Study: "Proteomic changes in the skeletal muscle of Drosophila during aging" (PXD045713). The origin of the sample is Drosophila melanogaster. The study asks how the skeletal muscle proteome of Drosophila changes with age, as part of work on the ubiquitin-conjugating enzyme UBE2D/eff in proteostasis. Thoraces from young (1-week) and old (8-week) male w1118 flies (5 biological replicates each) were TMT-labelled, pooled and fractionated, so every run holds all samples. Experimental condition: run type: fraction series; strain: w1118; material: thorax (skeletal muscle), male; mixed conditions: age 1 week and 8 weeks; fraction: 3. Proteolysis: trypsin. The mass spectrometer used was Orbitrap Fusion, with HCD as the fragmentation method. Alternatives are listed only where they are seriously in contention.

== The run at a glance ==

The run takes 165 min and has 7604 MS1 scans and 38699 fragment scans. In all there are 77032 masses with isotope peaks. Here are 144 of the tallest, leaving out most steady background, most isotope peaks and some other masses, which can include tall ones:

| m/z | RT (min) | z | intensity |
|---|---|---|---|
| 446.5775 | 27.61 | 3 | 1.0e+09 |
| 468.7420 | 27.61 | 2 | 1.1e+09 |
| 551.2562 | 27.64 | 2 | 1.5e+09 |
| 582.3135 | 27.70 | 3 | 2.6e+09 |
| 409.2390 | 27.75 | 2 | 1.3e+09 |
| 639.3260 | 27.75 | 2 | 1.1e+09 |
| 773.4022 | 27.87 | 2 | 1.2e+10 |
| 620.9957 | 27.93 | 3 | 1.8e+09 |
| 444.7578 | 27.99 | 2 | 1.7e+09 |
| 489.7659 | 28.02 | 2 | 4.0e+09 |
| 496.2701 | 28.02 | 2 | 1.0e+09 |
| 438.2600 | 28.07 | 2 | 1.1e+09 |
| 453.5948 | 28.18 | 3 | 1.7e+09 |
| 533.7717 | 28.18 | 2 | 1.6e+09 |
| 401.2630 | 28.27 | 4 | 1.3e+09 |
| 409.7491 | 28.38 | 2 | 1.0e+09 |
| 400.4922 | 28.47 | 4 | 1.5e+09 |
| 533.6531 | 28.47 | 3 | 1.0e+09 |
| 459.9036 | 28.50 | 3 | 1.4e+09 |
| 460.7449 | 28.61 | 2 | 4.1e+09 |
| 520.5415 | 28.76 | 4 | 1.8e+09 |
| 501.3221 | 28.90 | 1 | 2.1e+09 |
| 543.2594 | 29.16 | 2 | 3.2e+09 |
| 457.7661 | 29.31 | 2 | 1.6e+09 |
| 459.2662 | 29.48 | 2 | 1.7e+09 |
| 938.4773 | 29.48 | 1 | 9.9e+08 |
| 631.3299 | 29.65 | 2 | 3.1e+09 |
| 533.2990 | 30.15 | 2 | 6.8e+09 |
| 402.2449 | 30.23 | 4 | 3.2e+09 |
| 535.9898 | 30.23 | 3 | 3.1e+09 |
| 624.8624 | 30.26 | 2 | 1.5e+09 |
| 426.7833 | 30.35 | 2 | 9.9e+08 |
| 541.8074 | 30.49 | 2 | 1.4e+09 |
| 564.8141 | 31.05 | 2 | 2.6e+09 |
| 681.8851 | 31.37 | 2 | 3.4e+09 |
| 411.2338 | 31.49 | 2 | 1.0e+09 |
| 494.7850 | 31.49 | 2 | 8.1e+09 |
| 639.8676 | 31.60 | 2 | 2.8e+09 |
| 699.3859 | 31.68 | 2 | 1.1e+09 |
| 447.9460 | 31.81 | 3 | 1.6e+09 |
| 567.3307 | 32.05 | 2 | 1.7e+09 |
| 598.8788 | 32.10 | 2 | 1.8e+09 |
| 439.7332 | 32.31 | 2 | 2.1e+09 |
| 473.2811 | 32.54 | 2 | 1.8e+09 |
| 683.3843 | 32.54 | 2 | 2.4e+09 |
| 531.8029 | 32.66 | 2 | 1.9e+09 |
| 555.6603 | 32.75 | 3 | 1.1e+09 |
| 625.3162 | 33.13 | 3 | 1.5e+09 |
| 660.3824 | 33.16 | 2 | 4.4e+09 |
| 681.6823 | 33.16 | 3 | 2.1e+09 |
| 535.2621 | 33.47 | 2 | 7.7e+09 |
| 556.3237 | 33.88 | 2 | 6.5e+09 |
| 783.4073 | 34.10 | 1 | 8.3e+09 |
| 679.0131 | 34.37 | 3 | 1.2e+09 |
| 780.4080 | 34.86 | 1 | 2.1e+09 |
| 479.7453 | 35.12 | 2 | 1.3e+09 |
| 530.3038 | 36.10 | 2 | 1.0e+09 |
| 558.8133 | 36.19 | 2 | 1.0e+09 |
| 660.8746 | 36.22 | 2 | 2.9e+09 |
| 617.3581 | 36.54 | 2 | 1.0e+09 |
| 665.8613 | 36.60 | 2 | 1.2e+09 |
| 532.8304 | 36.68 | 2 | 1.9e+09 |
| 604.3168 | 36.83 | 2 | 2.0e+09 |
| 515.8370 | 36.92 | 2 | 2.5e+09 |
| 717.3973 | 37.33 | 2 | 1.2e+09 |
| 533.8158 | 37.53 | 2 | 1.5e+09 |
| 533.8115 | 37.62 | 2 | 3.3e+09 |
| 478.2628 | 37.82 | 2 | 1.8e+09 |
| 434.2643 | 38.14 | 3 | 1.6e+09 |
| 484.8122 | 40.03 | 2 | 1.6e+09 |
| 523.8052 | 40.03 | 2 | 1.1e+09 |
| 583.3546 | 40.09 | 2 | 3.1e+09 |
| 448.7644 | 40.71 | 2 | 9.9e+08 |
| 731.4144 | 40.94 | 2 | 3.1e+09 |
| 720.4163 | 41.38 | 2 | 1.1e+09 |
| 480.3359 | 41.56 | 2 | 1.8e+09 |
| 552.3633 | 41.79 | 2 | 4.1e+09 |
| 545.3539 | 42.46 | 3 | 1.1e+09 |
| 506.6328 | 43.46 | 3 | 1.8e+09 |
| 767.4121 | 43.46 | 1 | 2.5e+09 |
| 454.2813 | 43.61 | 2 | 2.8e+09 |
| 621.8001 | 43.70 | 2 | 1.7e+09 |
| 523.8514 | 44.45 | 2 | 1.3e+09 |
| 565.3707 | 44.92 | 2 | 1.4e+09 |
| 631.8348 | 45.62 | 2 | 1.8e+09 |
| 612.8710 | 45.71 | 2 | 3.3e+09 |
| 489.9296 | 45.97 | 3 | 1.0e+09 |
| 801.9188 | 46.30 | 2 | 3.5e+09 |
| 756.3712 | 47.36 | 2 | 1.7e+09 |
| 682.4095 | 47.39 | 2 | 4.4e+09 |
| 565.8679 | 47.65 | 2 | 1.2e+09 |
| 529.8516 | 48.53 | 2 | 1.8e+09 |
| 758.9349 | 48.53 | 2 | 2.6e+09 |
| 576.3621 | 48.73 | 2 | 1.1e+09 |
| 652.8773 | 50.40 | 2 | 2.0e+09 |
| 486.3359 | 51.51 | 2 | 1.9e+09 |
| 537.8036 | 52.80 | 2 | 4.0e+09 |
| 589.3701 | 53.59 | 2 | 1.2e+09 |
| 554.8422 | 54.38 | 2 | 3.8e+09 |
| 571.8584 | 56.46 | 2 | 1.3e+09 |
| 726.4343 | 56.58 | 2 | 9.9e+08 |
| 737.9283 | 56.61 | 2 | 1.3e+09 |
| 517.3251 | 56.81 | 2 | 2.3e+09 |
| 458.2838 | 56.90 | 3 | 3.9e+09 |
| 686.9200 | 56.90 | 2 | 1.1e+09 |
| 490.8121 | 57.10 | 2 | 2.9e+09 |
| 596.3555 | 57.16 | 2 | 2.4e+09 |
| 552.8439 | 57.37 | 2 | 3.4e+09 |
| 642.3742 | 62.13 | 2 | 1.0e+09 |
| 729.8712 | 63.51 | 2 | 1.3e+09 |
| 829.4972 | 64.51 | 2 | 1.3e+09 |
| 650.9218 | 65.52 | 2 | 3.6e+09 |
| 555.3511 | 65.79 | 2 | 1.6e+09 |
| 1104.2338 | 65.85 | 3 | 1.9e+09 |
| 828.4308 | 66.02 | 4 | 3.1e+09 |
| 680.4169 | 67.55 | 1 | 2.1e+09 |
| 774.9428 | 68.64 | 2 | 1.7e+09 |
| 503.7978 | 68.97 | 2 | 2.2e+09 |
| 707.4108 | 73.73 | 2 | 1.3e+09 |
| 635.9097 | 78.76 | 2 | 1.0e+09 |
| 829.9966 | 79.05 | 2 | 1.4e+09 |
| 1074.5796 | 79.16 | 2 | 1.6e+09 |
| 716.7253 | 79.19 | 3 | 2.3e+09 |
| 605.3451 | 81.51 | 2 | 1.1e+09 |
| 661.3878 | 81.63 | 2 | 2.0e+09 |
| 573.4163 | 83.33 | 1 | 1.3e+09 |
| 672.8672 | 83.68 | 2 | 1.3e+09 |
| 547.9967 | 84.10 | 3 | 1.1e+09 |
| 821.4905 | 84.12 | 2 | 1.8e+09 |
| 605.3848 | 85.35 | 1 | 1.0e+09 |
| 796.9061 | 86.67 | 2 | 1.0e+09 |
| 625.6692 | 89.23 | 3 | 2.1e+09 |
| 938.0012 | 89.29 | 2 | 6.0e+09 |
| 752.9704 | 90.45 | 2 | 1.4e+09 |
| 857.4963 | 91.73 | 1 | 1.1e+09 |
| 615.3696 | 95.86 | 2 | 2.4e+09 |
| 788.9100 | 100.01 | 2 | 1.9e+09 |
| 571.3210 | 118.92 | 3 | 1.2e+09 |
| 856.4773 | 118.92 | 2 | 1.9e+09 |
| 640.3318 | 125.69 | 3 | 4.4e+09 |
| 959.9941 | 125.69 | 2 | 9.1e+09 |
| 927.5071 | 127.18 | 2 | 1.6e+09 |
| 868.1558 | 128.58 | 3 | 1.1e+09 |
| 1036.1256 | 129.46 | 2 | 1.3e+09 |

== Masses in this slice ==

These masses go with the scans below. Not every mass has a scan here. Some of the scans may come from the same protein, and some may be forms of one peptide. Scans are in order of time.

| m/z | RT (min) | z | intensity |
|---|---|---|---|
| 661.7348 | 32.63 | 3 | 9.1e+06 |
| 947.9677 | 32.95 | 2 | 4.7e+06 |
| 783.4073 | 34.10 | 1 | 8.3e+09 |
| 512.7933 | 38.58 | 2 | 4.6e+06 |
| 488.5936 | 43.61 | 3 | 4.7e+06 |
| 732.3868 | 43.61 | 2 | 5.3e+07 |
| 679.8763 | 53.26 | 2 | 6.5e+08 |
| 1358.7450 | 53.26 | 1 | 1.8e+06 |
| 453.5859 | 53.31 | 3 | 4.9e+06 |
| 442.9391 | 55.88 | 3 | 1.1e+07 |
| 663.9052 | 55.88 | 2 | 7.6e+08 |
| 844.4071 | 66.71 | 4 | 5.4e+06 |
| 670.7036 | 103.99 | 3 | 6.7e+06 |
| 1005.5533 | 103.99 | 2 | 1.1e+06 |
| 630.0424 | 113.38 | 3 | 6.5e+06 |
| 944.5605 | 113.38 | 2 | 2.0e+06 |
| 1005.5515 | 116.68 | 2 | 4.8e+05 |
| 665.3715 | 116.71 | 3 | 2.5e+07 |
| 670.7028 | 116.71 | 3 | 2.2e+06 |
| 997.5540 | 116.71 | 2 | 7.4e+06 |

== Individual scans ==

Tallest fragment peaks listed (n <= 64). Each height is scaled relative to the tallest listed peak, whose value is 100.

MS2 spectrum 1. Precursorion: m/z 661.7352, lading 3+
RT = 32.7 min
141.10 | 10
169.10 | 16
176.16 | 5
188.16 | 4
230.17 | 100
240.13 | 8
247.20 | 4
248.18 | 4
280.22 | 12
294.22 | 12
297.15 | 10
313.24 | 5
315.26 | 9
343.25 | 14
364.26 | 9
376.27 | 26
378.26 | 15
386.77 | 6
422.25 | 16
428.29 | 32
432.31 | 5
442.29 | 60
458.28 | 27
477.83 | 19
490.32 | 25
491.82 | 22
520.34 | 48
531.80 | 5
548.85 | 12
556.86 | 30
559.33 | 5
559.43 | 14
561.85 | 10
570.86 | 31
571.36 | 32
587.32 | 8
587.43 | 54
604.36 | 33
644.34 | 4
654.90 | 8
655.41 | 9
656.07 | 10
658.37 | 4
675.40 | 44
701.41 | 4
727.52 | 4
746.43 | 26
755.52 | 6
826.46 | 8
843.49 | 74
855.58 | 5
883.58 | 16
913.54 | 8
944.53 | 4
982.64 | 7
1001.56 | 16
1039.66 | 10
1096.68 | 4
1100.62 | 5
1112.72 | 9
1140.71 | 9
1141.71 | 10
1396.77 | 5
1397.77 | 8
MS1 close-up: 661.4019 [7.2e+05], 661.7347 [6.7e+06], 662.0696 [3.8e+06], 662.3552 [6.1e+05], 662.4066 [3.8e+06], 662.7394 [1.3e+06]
Ranking: {"(+229.16)-K(+229.16)PAQVGTPAANNK(+229.16)": 0.99}
From: 1-phosphatidylinositol 4,5-bisphosphate phosphodiesterase classes I and II (Plc21C, P25455)
Labelled peaks: 141.10 int. PA-CO, 169.10 int. PA, 230.17 tag ion, 240.13 int. PAA, 294.22 b1++, 297.15 int. PAQ, 376.27 y1, 378.26 b3++, 422.25 y6++, 442.29 b4++, 490.32 y2, 491.82 b5++, 520.34 b6++, 559.43 a1, 561.85 b7-H2O++, 570.86 b7++, 571.36 b7++ isotope, 587.43 b1, 604.36 y3, 654.90 b9++, 655.41 b9++ isotope, 656.07 precursor-NH3+++, 658.37 y4-NH3, 675.40 y4, 727.52 a3, 746.43 y5, 755.52 b3, 826.46 y6-NH3, 843.49 y6, 855.58 a4, 883.58 b4, 944.53 y7, 982.64 b5, 1001.56 y8, 1039.66 b6, 1100.62 y9, 1112.72 a7, 1140.71 b7, 1141.71 b7 isotope, 1396.77 y12, 1397.77 y12 isotope

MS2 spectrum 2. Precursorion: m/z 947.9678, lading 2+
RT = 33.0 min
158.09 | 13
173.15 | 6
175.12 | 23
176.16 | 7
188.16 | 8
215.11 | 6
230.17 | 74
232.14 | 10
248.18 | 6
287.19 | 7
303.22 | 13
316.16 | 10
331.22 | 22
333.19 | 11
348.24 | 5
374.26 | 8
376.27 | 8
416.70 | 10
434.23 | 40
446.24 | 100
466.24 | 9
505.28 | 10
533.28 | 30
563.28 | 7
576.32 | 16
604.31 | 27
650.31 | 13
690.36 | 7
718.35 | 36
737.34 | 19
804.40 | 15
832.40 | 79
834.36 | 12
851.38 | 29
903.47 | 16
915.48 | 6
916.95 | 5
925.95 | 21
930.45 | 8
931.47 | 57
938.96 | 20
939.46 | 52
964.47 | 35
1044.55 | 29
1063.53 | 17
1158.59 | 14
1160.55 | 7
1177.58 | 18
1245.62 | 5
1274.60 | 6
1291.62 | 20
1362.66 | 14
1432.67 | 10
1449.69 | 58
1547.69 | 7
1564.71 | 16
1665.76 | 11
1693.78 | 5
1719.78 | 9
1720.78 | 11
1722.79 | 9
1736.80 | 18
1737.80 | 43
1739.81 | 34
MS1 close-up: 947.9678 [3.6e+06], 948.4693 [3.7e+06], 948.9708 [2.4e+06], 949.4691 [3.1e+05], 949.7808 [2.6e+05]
Ranking: {"(+229.16)-TDSANNVLNSSETTGR": 0.99}
From: RNA-binding protein Unr (Unr, B7Z0E2)
Labelled peaks: 158.09 y1-NH3, 175.12 y1, 215.11 y2-NH3, 230.17 tag ion, 232.14 y2, 303.22 a1, 316.16 y3-NH3, 331.22 b1, 333.19 y3, 434.23 y4, 446.24 b2, 505.28 a3, 533.28 b3, 563.28 y5, 576.32 a4, 604.31 b4, 650.31 y6, 690.36 a5, 718.35 b5, 737.34 y7, 804.40 a6, 832.40 b6, 834.36 y8-NH3, 851.38 y8, 903.47 a7, 931.47 b7, 938.96 precursor-H2O++, 939.46 precursor-NH3++, 964.47 y9, 1044.55 b8, 1063.53 y10, 1158.59 b9, 1160.55 y11-NH3, 1177.58 y11, 1245.62 b10, 1274.60 y12-NH3, 1291.62 y12, 1362.66 y13, 1432.67 y14-NH3, 1449.69 y14, 1547.69 y15-NH3, 1564.71 y15

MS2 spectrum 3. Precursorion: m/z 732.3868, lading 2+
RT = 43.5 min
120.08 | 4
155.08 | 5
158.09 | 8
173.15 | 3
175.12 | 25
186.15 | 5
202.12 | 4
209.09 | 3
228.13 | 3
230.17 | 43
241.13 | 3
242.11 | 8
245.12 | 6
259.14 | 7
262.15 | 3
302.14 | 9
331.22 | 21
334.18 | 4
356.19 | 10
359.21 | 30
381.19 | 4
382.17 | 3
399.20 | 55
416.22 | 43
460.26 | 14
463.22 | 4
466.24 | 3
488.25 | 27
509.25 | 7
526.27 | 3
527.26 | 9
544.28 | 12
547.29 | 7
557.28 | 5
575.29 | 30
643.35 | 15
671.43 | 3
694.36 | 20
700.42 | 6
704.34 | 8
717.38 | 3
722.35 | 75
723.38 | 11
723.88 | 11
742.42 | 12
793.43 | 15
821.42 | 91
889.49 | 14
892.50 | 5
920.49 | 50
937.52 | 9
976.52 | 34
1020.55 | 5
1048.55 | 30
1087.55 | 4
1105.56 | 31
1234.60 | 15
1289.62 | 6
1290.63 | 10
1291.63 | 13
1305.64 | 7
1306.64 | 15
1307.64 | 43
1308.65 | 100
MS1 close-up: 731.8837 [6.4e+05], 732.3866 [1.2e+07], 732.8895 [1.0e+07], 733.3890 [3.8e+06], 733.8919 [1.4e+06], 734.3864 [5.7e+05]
Ranking: {"(+229.16)-EESFVVQPGSR": 0.99}
From: Phenoloxidase 2 (PPO2, Q9V521)
Labelled peaks: 120.08 immonium F, 155.08 int. PG, 158.09 y1-NH3, 175.12 y1, 228.13 int. VQ, 230.17 tag ion, 242.11 int. PGS, 245.12 y2-NH3, 262.15 y2, 302.14 y3-NH3, 331.22 a1, 334.18 int. SFV, 359.21 b1, 399.20 y4-NH3, 416.22 y4, 460.26 a2, 463.22 int. ESFV, 488.25 b2, 526.27 y5-H2O, 527.26 y5-NH3, 544.28 y5, 547.29 a3, 557.28 b3-H2O, 575.29 b3, 643.35 y6, 694.36 a4, 704.34 b4-H2O, 722.35 b4, 723.38 precursor-H2O++, 723.88 precursor-H2O++ isotope, 742.42 y7, 793.43 a5, 821.42 b5, 889.49 y8, 892.50 a6, 920.49 b6, 976.52 y9, 1020.55 a7, 1048.55 b7, 1087.55 y10-H2O, 1105.56 y10

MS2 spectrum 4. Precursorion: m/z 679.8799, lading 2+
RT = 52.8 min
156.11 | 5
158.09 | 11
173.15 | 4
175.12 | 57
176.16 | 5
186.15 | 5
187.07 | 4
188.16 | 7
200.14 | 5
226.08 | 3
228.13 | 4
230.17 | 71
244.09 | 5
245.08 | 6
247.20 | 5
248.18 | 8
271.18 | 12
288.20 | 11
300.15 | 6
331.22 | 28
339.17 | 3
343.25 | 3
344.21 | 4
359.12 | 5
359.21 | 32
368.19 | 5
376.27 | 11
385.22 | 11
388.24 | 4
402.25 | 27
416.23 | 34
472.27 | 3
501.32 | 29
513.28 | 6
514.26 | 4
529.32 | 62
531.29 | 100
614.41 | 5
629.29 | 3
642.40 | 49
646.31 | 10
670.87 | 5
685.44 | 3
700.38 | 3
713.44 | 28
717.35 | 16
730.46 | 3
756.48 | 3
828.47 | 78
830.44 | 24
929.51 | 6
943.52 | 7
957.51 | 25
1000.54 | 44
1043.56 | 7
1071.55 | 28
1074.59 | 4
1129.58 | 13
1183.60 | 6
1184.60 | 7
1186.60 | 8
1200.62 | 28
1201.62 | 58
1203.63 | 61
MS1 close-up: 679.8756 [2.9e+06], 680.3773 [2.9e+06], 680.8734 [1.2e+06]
Ranking: {"(+229.16)-EGILADENLR": 0.90}
From: Eukaryotic translation elongation factor 2 (eEF2, P13060)
Labelled peaks: 158.09 y1-NH3, 175.12 y1, 187.07 int. AD, 200.14 int. NL-CO, 226.08 int. EN-H2O, 228.13 int. NL, 230.17 tag ion, 244.09 int. EN, 245.08 int. DE, 271.18 y2-NH3, 288.20 y2, 300.15 int. LAD, 331.22 a1, 359.12 int. DEN, 359.21 b1, 385.22 y3-NH3, 388.24 a2, 402.25 y3, 416.23 b2, 501.32 a3, 513.28 y4-H2O, 514.26 y4-NH3, 529.32 b3, 531.29 y4, 614.41 a4, 629.29 y5-NH3, 642.40 b4, 646.31 y5, 670.87 precursor-H2O++, 685.44 a5, 713.44 b5, 717.35 y6, 828.47 b6, 830.44 y7, 929.51 a7, 943.52 y8, 957.51 b7, 1000.54 y9, 1043.56 a8, 1071.55 b8

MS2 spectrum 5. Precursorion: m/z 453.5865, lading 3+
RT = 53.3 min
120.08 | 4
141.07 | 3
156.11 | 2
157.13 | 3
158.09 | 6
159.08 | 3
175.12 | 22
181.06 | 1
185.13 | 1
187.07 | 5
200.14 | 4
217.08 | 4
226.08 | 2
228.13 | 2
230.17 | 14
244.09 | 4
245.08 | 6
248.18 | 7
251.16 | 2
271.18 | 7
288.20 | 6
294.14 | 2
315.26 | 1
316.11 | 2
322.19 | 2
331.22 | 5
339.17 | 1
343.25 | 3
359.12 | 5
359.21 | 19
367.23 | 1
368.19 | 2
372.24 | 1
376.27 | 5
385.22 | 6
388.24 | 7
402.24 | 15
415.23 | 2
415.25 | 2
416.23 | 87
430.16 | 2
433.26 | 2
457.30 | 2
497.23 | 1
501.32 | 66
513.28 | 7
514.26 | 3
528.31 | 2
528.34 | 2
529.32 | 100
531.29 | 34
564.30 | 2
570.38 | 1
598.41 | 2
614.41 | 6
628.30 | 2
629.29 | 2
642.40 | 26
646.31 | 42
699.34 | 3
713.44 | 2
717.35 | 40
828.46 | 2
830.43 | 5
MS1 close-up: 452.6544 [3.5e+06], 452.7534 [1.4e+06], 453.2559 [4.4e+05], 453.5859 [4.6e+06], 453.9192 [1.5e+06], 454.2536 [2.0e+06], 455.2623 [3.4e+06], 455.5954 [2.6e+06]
Same neutral mass as scan 4, in a different charge state. The peaks in common include scan 4's b6, y1, y2, y3, y4, y5, y6 and y7.
Ranking: {"(+229.16)-EGILADENLR": 0.99}
From: Eukaryotic translation elongation factor 2 (eEF2, P13060)
Labelled peaks: 157.13 int. LA-CO, 158.09 y1-NH3, 159.08 int. AD-CO, 175.12 y1, 185.13 int. LA, 187.07 int. AD, 200.14 int. NL-CO, 217.08 int. DE-CO, 226.08 int. EN-H2O, 228.13 int. NL, 230.17 tag ion, 244.09 int. EN, 245.08 int. DE, 271.18 y2-NH3, 288.20 y2, 316.11 int. ADE, 331.22 a1, 359.12 int. DEN, 359.21 b1, 385.22 y3-NH3, 388.24 a2, 402.24 y3, 416.23 b2, 430.16 int. ADEN, 501.32 a3, 513.28 y4-H2O, 514.26 y4-NH3, 529.32 b3, 531.29 y4, 614.41 a4, 628.30 y5-H2O, 629.29 y5-NH3, 642.40 b4, 646.31 y5, 699.34 y6-H2O, 713.44 b5, 717.35 y6, 828.46 b6, 830.43 y7

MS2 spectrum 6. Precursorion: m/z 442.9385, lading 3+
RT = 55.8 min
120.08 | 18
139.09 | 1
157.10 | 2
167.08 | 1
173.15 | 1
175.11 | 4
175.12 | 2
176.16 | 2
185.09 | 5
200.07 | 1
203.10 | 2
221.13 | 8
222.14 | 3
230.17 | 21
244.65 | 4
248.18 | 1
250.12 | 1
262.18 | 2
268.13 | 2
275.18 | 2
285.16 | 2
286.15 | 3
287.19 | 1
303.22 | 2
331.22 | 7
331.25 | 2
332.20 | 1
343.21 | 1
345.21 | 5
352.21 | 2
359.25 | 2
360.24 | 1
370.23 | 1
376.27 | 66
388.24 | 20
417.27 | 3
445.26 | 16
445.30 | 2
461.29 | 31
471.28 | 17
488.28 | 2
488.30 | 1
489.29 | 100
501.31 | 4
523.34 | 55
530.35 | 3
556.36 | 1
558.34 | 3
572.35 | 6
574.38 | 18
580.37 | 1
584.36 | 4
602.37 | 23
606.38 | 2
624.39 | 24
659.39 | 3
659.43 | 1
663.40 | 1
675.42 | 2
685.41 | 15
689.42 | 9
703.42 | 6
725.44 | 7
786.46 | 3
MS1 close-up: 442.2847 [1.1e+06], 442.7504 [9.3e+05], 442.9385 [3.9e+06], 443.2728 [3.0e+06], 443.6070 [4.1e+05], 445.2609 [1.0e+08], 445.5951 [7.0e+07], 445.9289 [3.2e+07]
Ranking: {"(+229.16)-TGTITTFK(+229.16)": 0.99}
From: Eukaryotic translation elongation factor 2 (eEF2, P13060)
Labelled peaks: 120.08 immonium F, 175.11 int. TT-CO, 185.09 int. TT-H2O, 203.10 int. TT, 230.17 tag ion, 262.18 y2++, 303.22 a1, 331.22 b1, 359.25 y1-NH3, 360.24 a2, 370.23 b2-H2O, 376.27 y1, 388.24 b2, 461.29 a3, 471.28 b3-H2O, 489.29 b3, 523.34 y2, 574.38 a4, 584.36 b4-H2O, 602.37 b4, 606.38 y3-H2O, 624.39 y3, 675.42 a5, 685.41 b5-H2O, 703.42 b5, 725.44 y4, 786.46 b6-H2O

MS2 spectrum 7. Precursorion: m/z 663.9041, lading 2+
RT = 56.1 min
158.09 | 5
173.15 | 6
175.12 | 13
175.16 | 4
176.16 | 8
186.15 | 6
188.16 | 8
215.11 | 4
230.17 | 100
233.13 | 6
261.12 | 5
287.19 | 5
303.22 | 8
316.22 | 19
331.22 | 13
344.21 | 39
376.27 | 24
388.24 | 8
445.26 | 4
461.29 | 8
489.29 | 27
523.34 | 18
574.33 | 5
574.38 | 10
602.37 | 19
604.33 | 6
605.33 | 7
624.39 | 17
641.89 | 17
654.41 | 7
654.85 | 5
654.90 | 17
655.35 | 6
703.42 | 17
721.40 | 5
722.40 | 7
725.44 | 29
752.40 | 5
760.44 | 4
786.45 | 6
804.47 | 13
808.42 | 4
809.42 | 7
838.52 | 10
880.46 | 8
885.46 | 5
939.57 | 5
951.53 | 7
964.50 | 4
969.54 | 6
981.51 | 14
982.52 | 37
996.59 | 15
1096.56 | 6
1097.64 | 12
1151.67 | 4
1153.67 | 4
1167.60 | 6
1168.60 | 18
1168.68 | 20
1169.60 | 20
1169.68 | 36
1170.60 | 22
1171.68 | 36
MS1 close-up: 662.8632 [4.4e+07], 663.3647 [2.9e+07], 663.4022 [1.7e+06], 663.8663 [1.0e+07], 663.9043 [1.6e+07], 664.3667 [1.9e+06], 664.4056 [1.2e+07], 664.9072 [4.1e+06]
The same neutral mass as scan 6, in a different charge state and at about the same time. Recurring here: that scan's b2, b3, b4, b5, y1, y2, y3 and y4.
Ranking: {"(+229.16)-TGTITTFK(+229.16)": 0.99}
From: Eukaryotic translation elongation factor 2 (eEF2, P13060)
Labelled peaks: 230.17 tag ion, 303.22 a1, 331.22 b1, 376.27 y1, 388.24 b2, 461.29 a3, 489.29 b3, 523.34 y2, 574.38 a4, 602.37 b4, 624.39 y3, 654.90 precursor-H2O++, 703.42 b5, 725.44 y4, 786.45 b6-H2O, 804.47 b6, 838.52 y5, 939.57 y6, 951.53 b7, 996.59 y7
Further peaks fit a co-eluting peptide: (+229.16)-NPYFGATIGR (2+), giving 175.12 y1, 574.33 y6, 604.33 b3, 721.40 y7, 808.42 b5, 981.51 y9

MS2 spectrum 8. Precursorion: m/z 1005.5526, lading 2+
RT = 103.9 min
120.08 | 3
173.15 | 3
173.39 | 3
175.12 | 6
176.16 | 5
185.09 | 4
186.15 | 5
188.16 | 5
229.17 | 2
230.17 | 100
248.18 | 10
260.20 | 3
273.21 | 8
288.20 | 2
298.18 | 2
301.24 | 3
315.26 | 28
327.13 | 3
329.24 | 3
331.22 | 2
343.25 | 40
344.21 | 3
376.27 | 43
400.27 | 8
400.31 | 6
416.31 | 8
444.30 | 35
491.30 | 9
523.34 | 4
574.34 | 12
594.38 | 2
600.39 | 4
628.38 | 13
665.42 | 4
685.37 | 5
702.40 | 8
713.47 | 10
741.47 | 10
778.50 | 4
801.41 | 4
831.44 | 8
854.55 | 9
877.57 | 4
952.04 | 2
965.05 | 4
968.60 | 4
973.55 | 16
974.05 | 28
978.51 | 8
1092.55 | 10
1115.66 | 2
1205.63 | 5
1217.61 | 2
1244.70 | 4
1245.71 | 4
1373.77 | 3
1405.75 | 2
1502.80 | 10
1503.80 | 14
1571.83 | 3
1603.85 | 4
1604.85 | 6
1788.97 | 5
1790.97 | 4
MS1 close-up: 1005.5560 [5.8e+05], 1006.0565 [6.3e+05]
Ranking: {"(+229.16)-ITPSILNFEQM(+15.99)DK(+229.16)": 0.99}
From: Phosphoserine aminotransferase (Psat, Q9VAN0)
Labelled peaks: 120.08 immonium F, 230.17 tag ion, 298.18 int. PSI, 315.26 a1, 343.25 b1, 376.27 y1, 416.31 a2, 444.30 b2, 491.30 y2, 523.34 b3-H2O, 574.34 y3-CH4SO, 600.39 a4, 628.38 b4, 702.40 y4-CH4SO, 713.47 a5, 741.47 b5, 831.44 y5-CH4SO, 854.55 b6, 968.60 b7, 973.55 precursor-CH4SO++, 974.05 precursor-CH4SO++ isotope, 978.51 y6-CH4SO, 1092.55 y7-CH4SO, 1115.66 b8, 1205.63 y8-CH4SO, 1244.70 b9, 1245.71 b9 isotope, 1405.75 y10-CH4SO, 1502.80 y11-CH4SO, 1503.80 y11-CH4SO isotope, 1603.85 y12-CH4SO, 1604.85 y12-CH4SO isotope

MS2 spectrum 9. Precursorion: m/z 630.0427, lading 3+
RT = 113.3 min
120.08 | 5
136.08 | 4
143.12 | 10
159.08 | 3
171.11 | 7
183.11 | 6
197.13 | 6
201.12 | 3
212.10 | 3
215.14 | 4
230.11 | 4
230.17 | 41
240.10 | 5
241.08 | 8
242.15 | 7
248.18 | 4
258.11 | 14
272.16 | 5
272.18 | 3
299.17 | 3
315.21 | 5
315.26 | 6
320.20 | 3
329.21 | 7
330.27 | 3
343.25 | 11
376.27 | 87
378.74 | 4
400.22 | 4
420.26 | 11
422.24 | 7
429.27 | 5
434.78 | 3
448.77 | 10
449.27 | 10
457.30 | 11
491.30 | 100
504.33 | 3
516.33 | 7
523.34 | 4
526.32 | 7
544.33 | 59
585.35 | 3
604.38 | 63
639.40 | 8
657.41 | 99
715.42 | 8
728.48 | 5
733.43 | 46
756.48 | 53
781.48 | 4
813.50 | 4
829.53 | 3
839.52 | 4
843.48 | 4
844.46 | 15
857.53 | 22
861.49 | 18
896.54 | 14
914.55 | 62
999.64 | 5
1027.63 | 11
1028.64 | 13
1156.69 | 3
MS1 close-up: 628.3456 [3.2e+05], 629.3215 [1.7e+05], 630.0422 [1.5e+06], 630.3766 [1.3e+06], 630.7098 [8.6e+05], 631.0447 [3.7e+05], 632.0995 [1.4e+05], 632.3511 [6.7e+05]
Ranking: {"(+229.16)-INSLVTGLQEIDK(+229.16)": 0.99}
From: Mediator of RNA polymerase II transcription subunit 10 (MED10, Q9GYU7)
Labelled peaks: 143.12 int. GL-CO, 159.08 int. TG, 171.11 int. GL, 183.11 int. SL-H2O, 201.12 int. SL, 230.11 int. QE-CO, 230.17 tag ion, 240.10 int. QE-H2O, 242.15 int. LQ, 258.11 int. QE, 272.16 int. TGL, 299.17 int. GLQ, 315.26 a1, 343.25 b1, 376.27 y1, 400.22 int. TGLQ, 422.24 y5-H2O++, 457.30 b2, 491.30 y2, 516.33 a3, 526.32 b3-H2O, 544.33 b3, 604.38 y3, 639.40 b4-H2O, 657.41 b4, 715.42 y4-H2O, 728.48 a5, 733.43 y4, 756.48 b5, 829.53 a6, 839.52 b6-H2O, 843.48 y5-H2O, 844.46 y5-NH3, 857.53 b6, 861.49 y5, 896.54 b7-H2O, 914.55 b7, 999.64 a8, 1027.63 b8, 1028.64 b8 isotope

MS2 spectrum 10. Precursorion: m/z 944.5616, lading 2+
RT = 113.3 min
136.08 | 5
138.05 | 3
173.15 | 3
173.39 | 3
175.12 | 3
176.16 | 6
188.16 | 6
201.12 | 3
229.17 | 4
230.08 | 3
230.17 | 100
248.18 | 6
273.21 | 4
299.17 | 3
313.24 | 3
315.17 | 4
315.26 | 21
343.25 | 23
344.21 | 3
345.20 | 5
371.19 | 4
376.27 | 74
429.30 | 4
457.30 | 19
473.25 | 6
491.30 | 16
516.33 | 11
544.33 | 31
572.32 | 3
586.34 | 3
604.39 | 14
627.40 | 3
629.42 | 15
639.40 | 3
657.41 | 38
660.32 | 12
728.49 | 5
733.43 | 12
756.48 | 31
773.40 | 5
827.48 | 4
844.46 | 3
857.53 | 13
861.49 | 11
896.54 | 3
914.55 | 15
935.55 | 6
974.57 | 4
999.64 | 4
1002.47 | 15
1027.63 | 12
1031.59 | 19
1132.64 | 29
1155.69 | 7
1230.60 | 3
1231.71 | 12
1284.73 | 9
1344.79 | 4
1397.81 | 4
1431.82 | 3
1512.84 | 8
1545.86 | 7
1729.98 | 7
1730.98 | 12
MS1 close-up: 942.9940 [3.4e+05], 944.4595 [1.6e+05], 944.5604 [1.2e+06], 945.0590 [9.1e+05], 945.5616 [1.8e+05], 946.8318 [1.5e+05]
Same neutral mass as scan 9, in a different charge state and at about the same time. The peaks in common include scan 9's b6, b7, b8, y1, y2, y3, y4 and y5.
Ranking: {"(+229.16)-INSLVTGLQEIDK(+229.16)": 0.99}
From: Mediator of RNA polymerase II transcription subunit 10 (MED10, Q9GYU7)
Labelled peaks: 201.12 int. SL, 230.17 tag ion, 299.17 int. GLQ, 315.17 int. NSL, 315.26 a1, 343.25 b1, 371.19 int. LQE, 376.27 y1, 429.30 a2, 457.30 b2, 491.30 y2, 516.33 a3, 544.33 b3, 604.39 y3, 629.42 a4, 639.40 b4-H2O, 657.41 b4, 728.49 a5, 733.43 y4, 756.48 b5, 844.46 y5-NH3, 857.53 b6, 861.49 y5, 896.54 b7-H2O, 914.55 b7, 935.55 precursor-H2O++, 974.57 y6, 999.64 a8, 1027.63 b8, 1031.59 y7, 1132.64 y8, 1155.69 b9, 1231.71 y9, 1284.73 b10, 1344.79 y10, 1397.81 b11, 1431.82 y11, 1512.84 b12, 1545.86 y12

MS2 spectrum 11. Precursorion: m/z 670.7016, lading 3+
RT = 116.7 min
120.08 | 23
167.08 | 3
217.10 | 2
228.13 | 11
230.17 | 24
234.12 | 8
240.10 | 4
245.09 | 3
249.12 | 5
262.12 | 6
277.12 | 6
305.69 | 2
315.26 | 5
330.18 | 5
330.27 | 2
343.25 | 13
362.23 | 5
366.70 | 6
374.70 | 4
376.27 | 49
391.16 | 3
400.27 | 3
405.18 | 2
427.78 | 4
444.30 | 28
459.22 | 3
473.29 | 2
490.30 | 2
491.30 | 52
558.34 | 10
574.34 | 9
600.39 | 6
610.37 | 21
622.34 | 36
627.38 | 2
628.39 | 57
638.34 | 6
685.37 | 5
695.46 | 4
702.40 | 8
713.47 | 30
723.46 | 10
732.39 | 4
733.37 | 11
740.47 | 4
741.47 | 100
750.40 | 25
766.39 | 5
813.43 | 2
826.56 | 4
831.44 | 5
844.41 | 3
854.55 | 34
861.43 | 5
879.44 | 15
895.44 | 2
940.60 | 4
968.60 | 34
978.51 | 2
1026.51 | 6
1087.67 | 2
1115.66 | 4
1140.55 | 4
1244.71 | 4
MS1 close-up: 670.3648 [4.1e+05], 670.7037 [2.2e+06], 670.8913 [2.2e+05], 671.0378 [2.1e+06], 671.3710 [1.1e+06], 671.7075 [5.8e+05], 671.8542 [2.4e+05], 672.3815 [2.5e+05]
The same neutral mass as scan 8, in a different charge state, but 13 min later. Shared peaks include scan 8's b4, b5, b6, b7, b8, b9, y1 and y2.
Ranking: {"(+229.16)-ITPSILNFEQM(+15.99)DK(+229.16)": 0.99}
From: Phosphoserine aminotransferase (Psat, Q9VAN0)
Labelled peaks: 120.08 immonium F, 228.13 int. LN, 230.17 tag ion, 234.12 int. NF-CO, 249.12 int. FE-CO, 262.12 int. NF, 277.12 int. FE, 315.26 a1, 343.25 b1, 374.70 y4-H2O++, 376.27 y1, 391.16 int. NFE, 405.18 int. FEQ, 444.30 b2, 473.29 y2-H2O, 491.30 y2, 574.34 y3-CH4SO, 600.39 a4, 610.37 b4-H2O, 628.39 b4, 638.34 y3, 702.40 y4-CH4SO, 713.47 a5, 723.46 b5-H2O, 741.47 b5, 766.39 y4, 826.56 a6, 831.44 y5-CH4SO, 854.55 b6, 895.44 y5, 940.60 a7, 968.60 b7, 978.51 y6-CH4SO, 1087.67 a8, 1115.66 b8, 1244.71 b9

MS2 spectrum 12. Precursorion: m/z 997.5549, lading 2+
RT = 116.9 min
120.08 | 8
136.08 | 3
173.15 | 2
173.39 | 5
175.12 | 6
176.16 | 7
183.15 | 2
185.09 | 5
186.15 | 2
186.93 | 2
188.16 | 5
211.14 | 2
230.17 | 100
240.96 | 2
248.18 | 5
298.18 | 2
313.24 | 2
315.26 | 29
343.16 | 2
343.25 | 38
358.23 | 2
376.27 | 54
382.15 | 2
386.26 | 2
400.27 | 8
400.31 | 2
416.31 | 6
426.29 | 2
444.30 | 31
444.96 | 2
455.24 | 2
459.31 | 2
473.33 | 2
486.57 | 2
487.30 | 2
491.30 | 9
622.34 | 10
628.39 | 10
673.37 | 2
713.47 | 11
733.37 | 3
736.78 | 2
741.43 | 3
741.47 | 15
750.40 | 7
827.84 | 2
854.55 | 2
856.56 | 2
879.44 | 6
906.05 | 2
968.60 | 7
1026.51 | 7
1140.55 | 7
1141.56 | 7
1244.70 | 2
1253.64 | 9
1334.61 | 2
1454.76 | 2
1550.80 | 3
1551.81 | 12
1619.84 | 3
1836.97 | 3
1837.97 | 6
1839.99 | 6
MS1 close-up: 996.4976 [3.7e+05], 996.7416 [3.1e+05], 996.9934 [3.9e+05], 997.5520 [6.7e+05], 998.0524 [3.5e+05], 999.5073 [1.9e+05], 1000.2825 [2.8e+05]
Against scan 11, the neutral mass is about 15.99 Da lighter. The peaks in common include that scan's b2, b4, b5, b6, b7, b9, y1 and y2. Moved by the same mass: that scan's y3 to 622.34, y4 to 750.40, y5 to 879.44.
Ranking: {"(+229.16)-ITPSILNFEQMDK(+229.16)": 0.99}
From: Phosphoserine aminotransferase (Psat, Q9VAN0)
Labelled peaks: 120.08 immonium F, 185.09 int. PS, 230.17 tag ion, 298.18 int. PSI, 315.26 a1, 343.25 b1, 376.27 y1, 416.31 a2, 426.29 b2-H2O, 444.30 b2, 491.30 y2, 622.34 y3, 628.39 b4, 713.47 a5, 733.37 y4-NH3, 741.47 b5, 750.40 y4, 854.55 b6, 879.44 y5, 968.60 b7, 1026.51 y6, 1140.55 y7, 1141.56 y7 isotope, 1244.70 b9, 1253.64 y8, 1550.80 y11

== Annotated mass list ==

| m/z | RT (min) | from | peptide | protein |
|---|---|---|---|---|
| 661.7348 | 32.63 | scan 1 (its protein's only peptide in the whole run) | (+229.16)-K(+229.16)PAQVGTPAANNK(+229.16) | Plc21C (rests on one peptide) |
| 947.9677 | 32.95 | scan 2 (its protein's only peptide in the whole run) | (+229.16)-TDSANNVLNSSETTGR | Unr (rests on one peptide) |
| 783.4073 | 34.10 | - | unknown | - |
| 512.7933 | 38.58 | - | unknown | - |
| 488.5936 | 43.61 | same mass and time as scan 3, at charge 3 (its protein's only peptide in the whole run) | (+229.16)-EESFVVQPGSR | PPO2 (rests on one peptide) |
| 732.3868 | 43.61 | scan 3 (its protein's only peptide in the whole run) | (+229.16)-EESFVVQPGSR | PPO2 (rests on one peptide) |
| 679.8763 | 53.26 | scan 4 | (+229.16)-EGILADENLR | eEF2 |
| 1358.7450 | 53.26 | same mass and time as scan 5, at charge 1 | (+229.16)-EGILADENLR | eEF2 |
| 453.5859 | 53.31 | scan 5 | (+229.16)-EGILADENLR | eEF2 |
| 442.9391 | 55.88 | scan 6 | (+229.16)-TGTITTFK(+229.16) | eEF2 |
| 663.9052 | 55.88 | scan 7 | (+229.16)-TGTITTFK(+229.16) | eEF2 |
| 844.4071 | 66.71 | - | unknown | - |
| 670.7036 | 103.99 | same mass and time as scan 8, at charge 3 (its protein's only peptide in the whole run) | (+229.16)-ITPSILNFEQM(+15.99)DK(+229.16) | Psat (rests on one peptide) |
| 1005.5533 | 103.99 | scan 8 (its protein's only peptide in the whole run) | (+229.16)-ITPSILNFEQM(+15.99)DK(+229.16) | Psat (rests on one peptide) |
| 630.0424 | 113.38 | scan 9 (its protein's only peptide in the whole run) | (+229.16)-INSLVTGLQEIDK(+229.16) | MED10 (rests on one peptide) |
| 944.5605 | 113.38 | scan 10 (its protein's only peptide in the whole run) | (+229.16)-INSLVTGLQEIDK(+229.16) | MED10 (rests on one peptide) |
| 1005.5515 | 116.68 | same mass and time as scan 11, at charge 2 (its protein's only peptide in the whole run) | (+229.16)-ITPSILNFEQM(+15.99)DK(+229.16) | Psat (rests on one peptide) |
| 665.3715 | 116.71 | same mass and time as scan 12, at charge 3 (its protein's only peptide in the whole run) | (+229.16)-ITPSILNFEQMDK(+229.16) | Psat (rests on one peptide) |
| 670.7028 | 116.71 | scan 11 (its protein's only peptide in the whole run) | (+229.16)-ITPSILNFEQM(+15.99)DK(+229.16) | Psat (rests on one peptide) |
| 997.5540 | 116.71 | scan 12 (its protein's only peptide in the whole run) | (+229.16)-ITPSILNFEQMDK(+229.16) | Psat (rests on one peptide) |

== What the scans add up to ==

- Scans 4, 5, 6 and 7: 2 peptides of Eukaryotic translation elongation factor 2 (eEF2, P13060). These scans cover residues 468-475 and 675-684 of its 844 residues.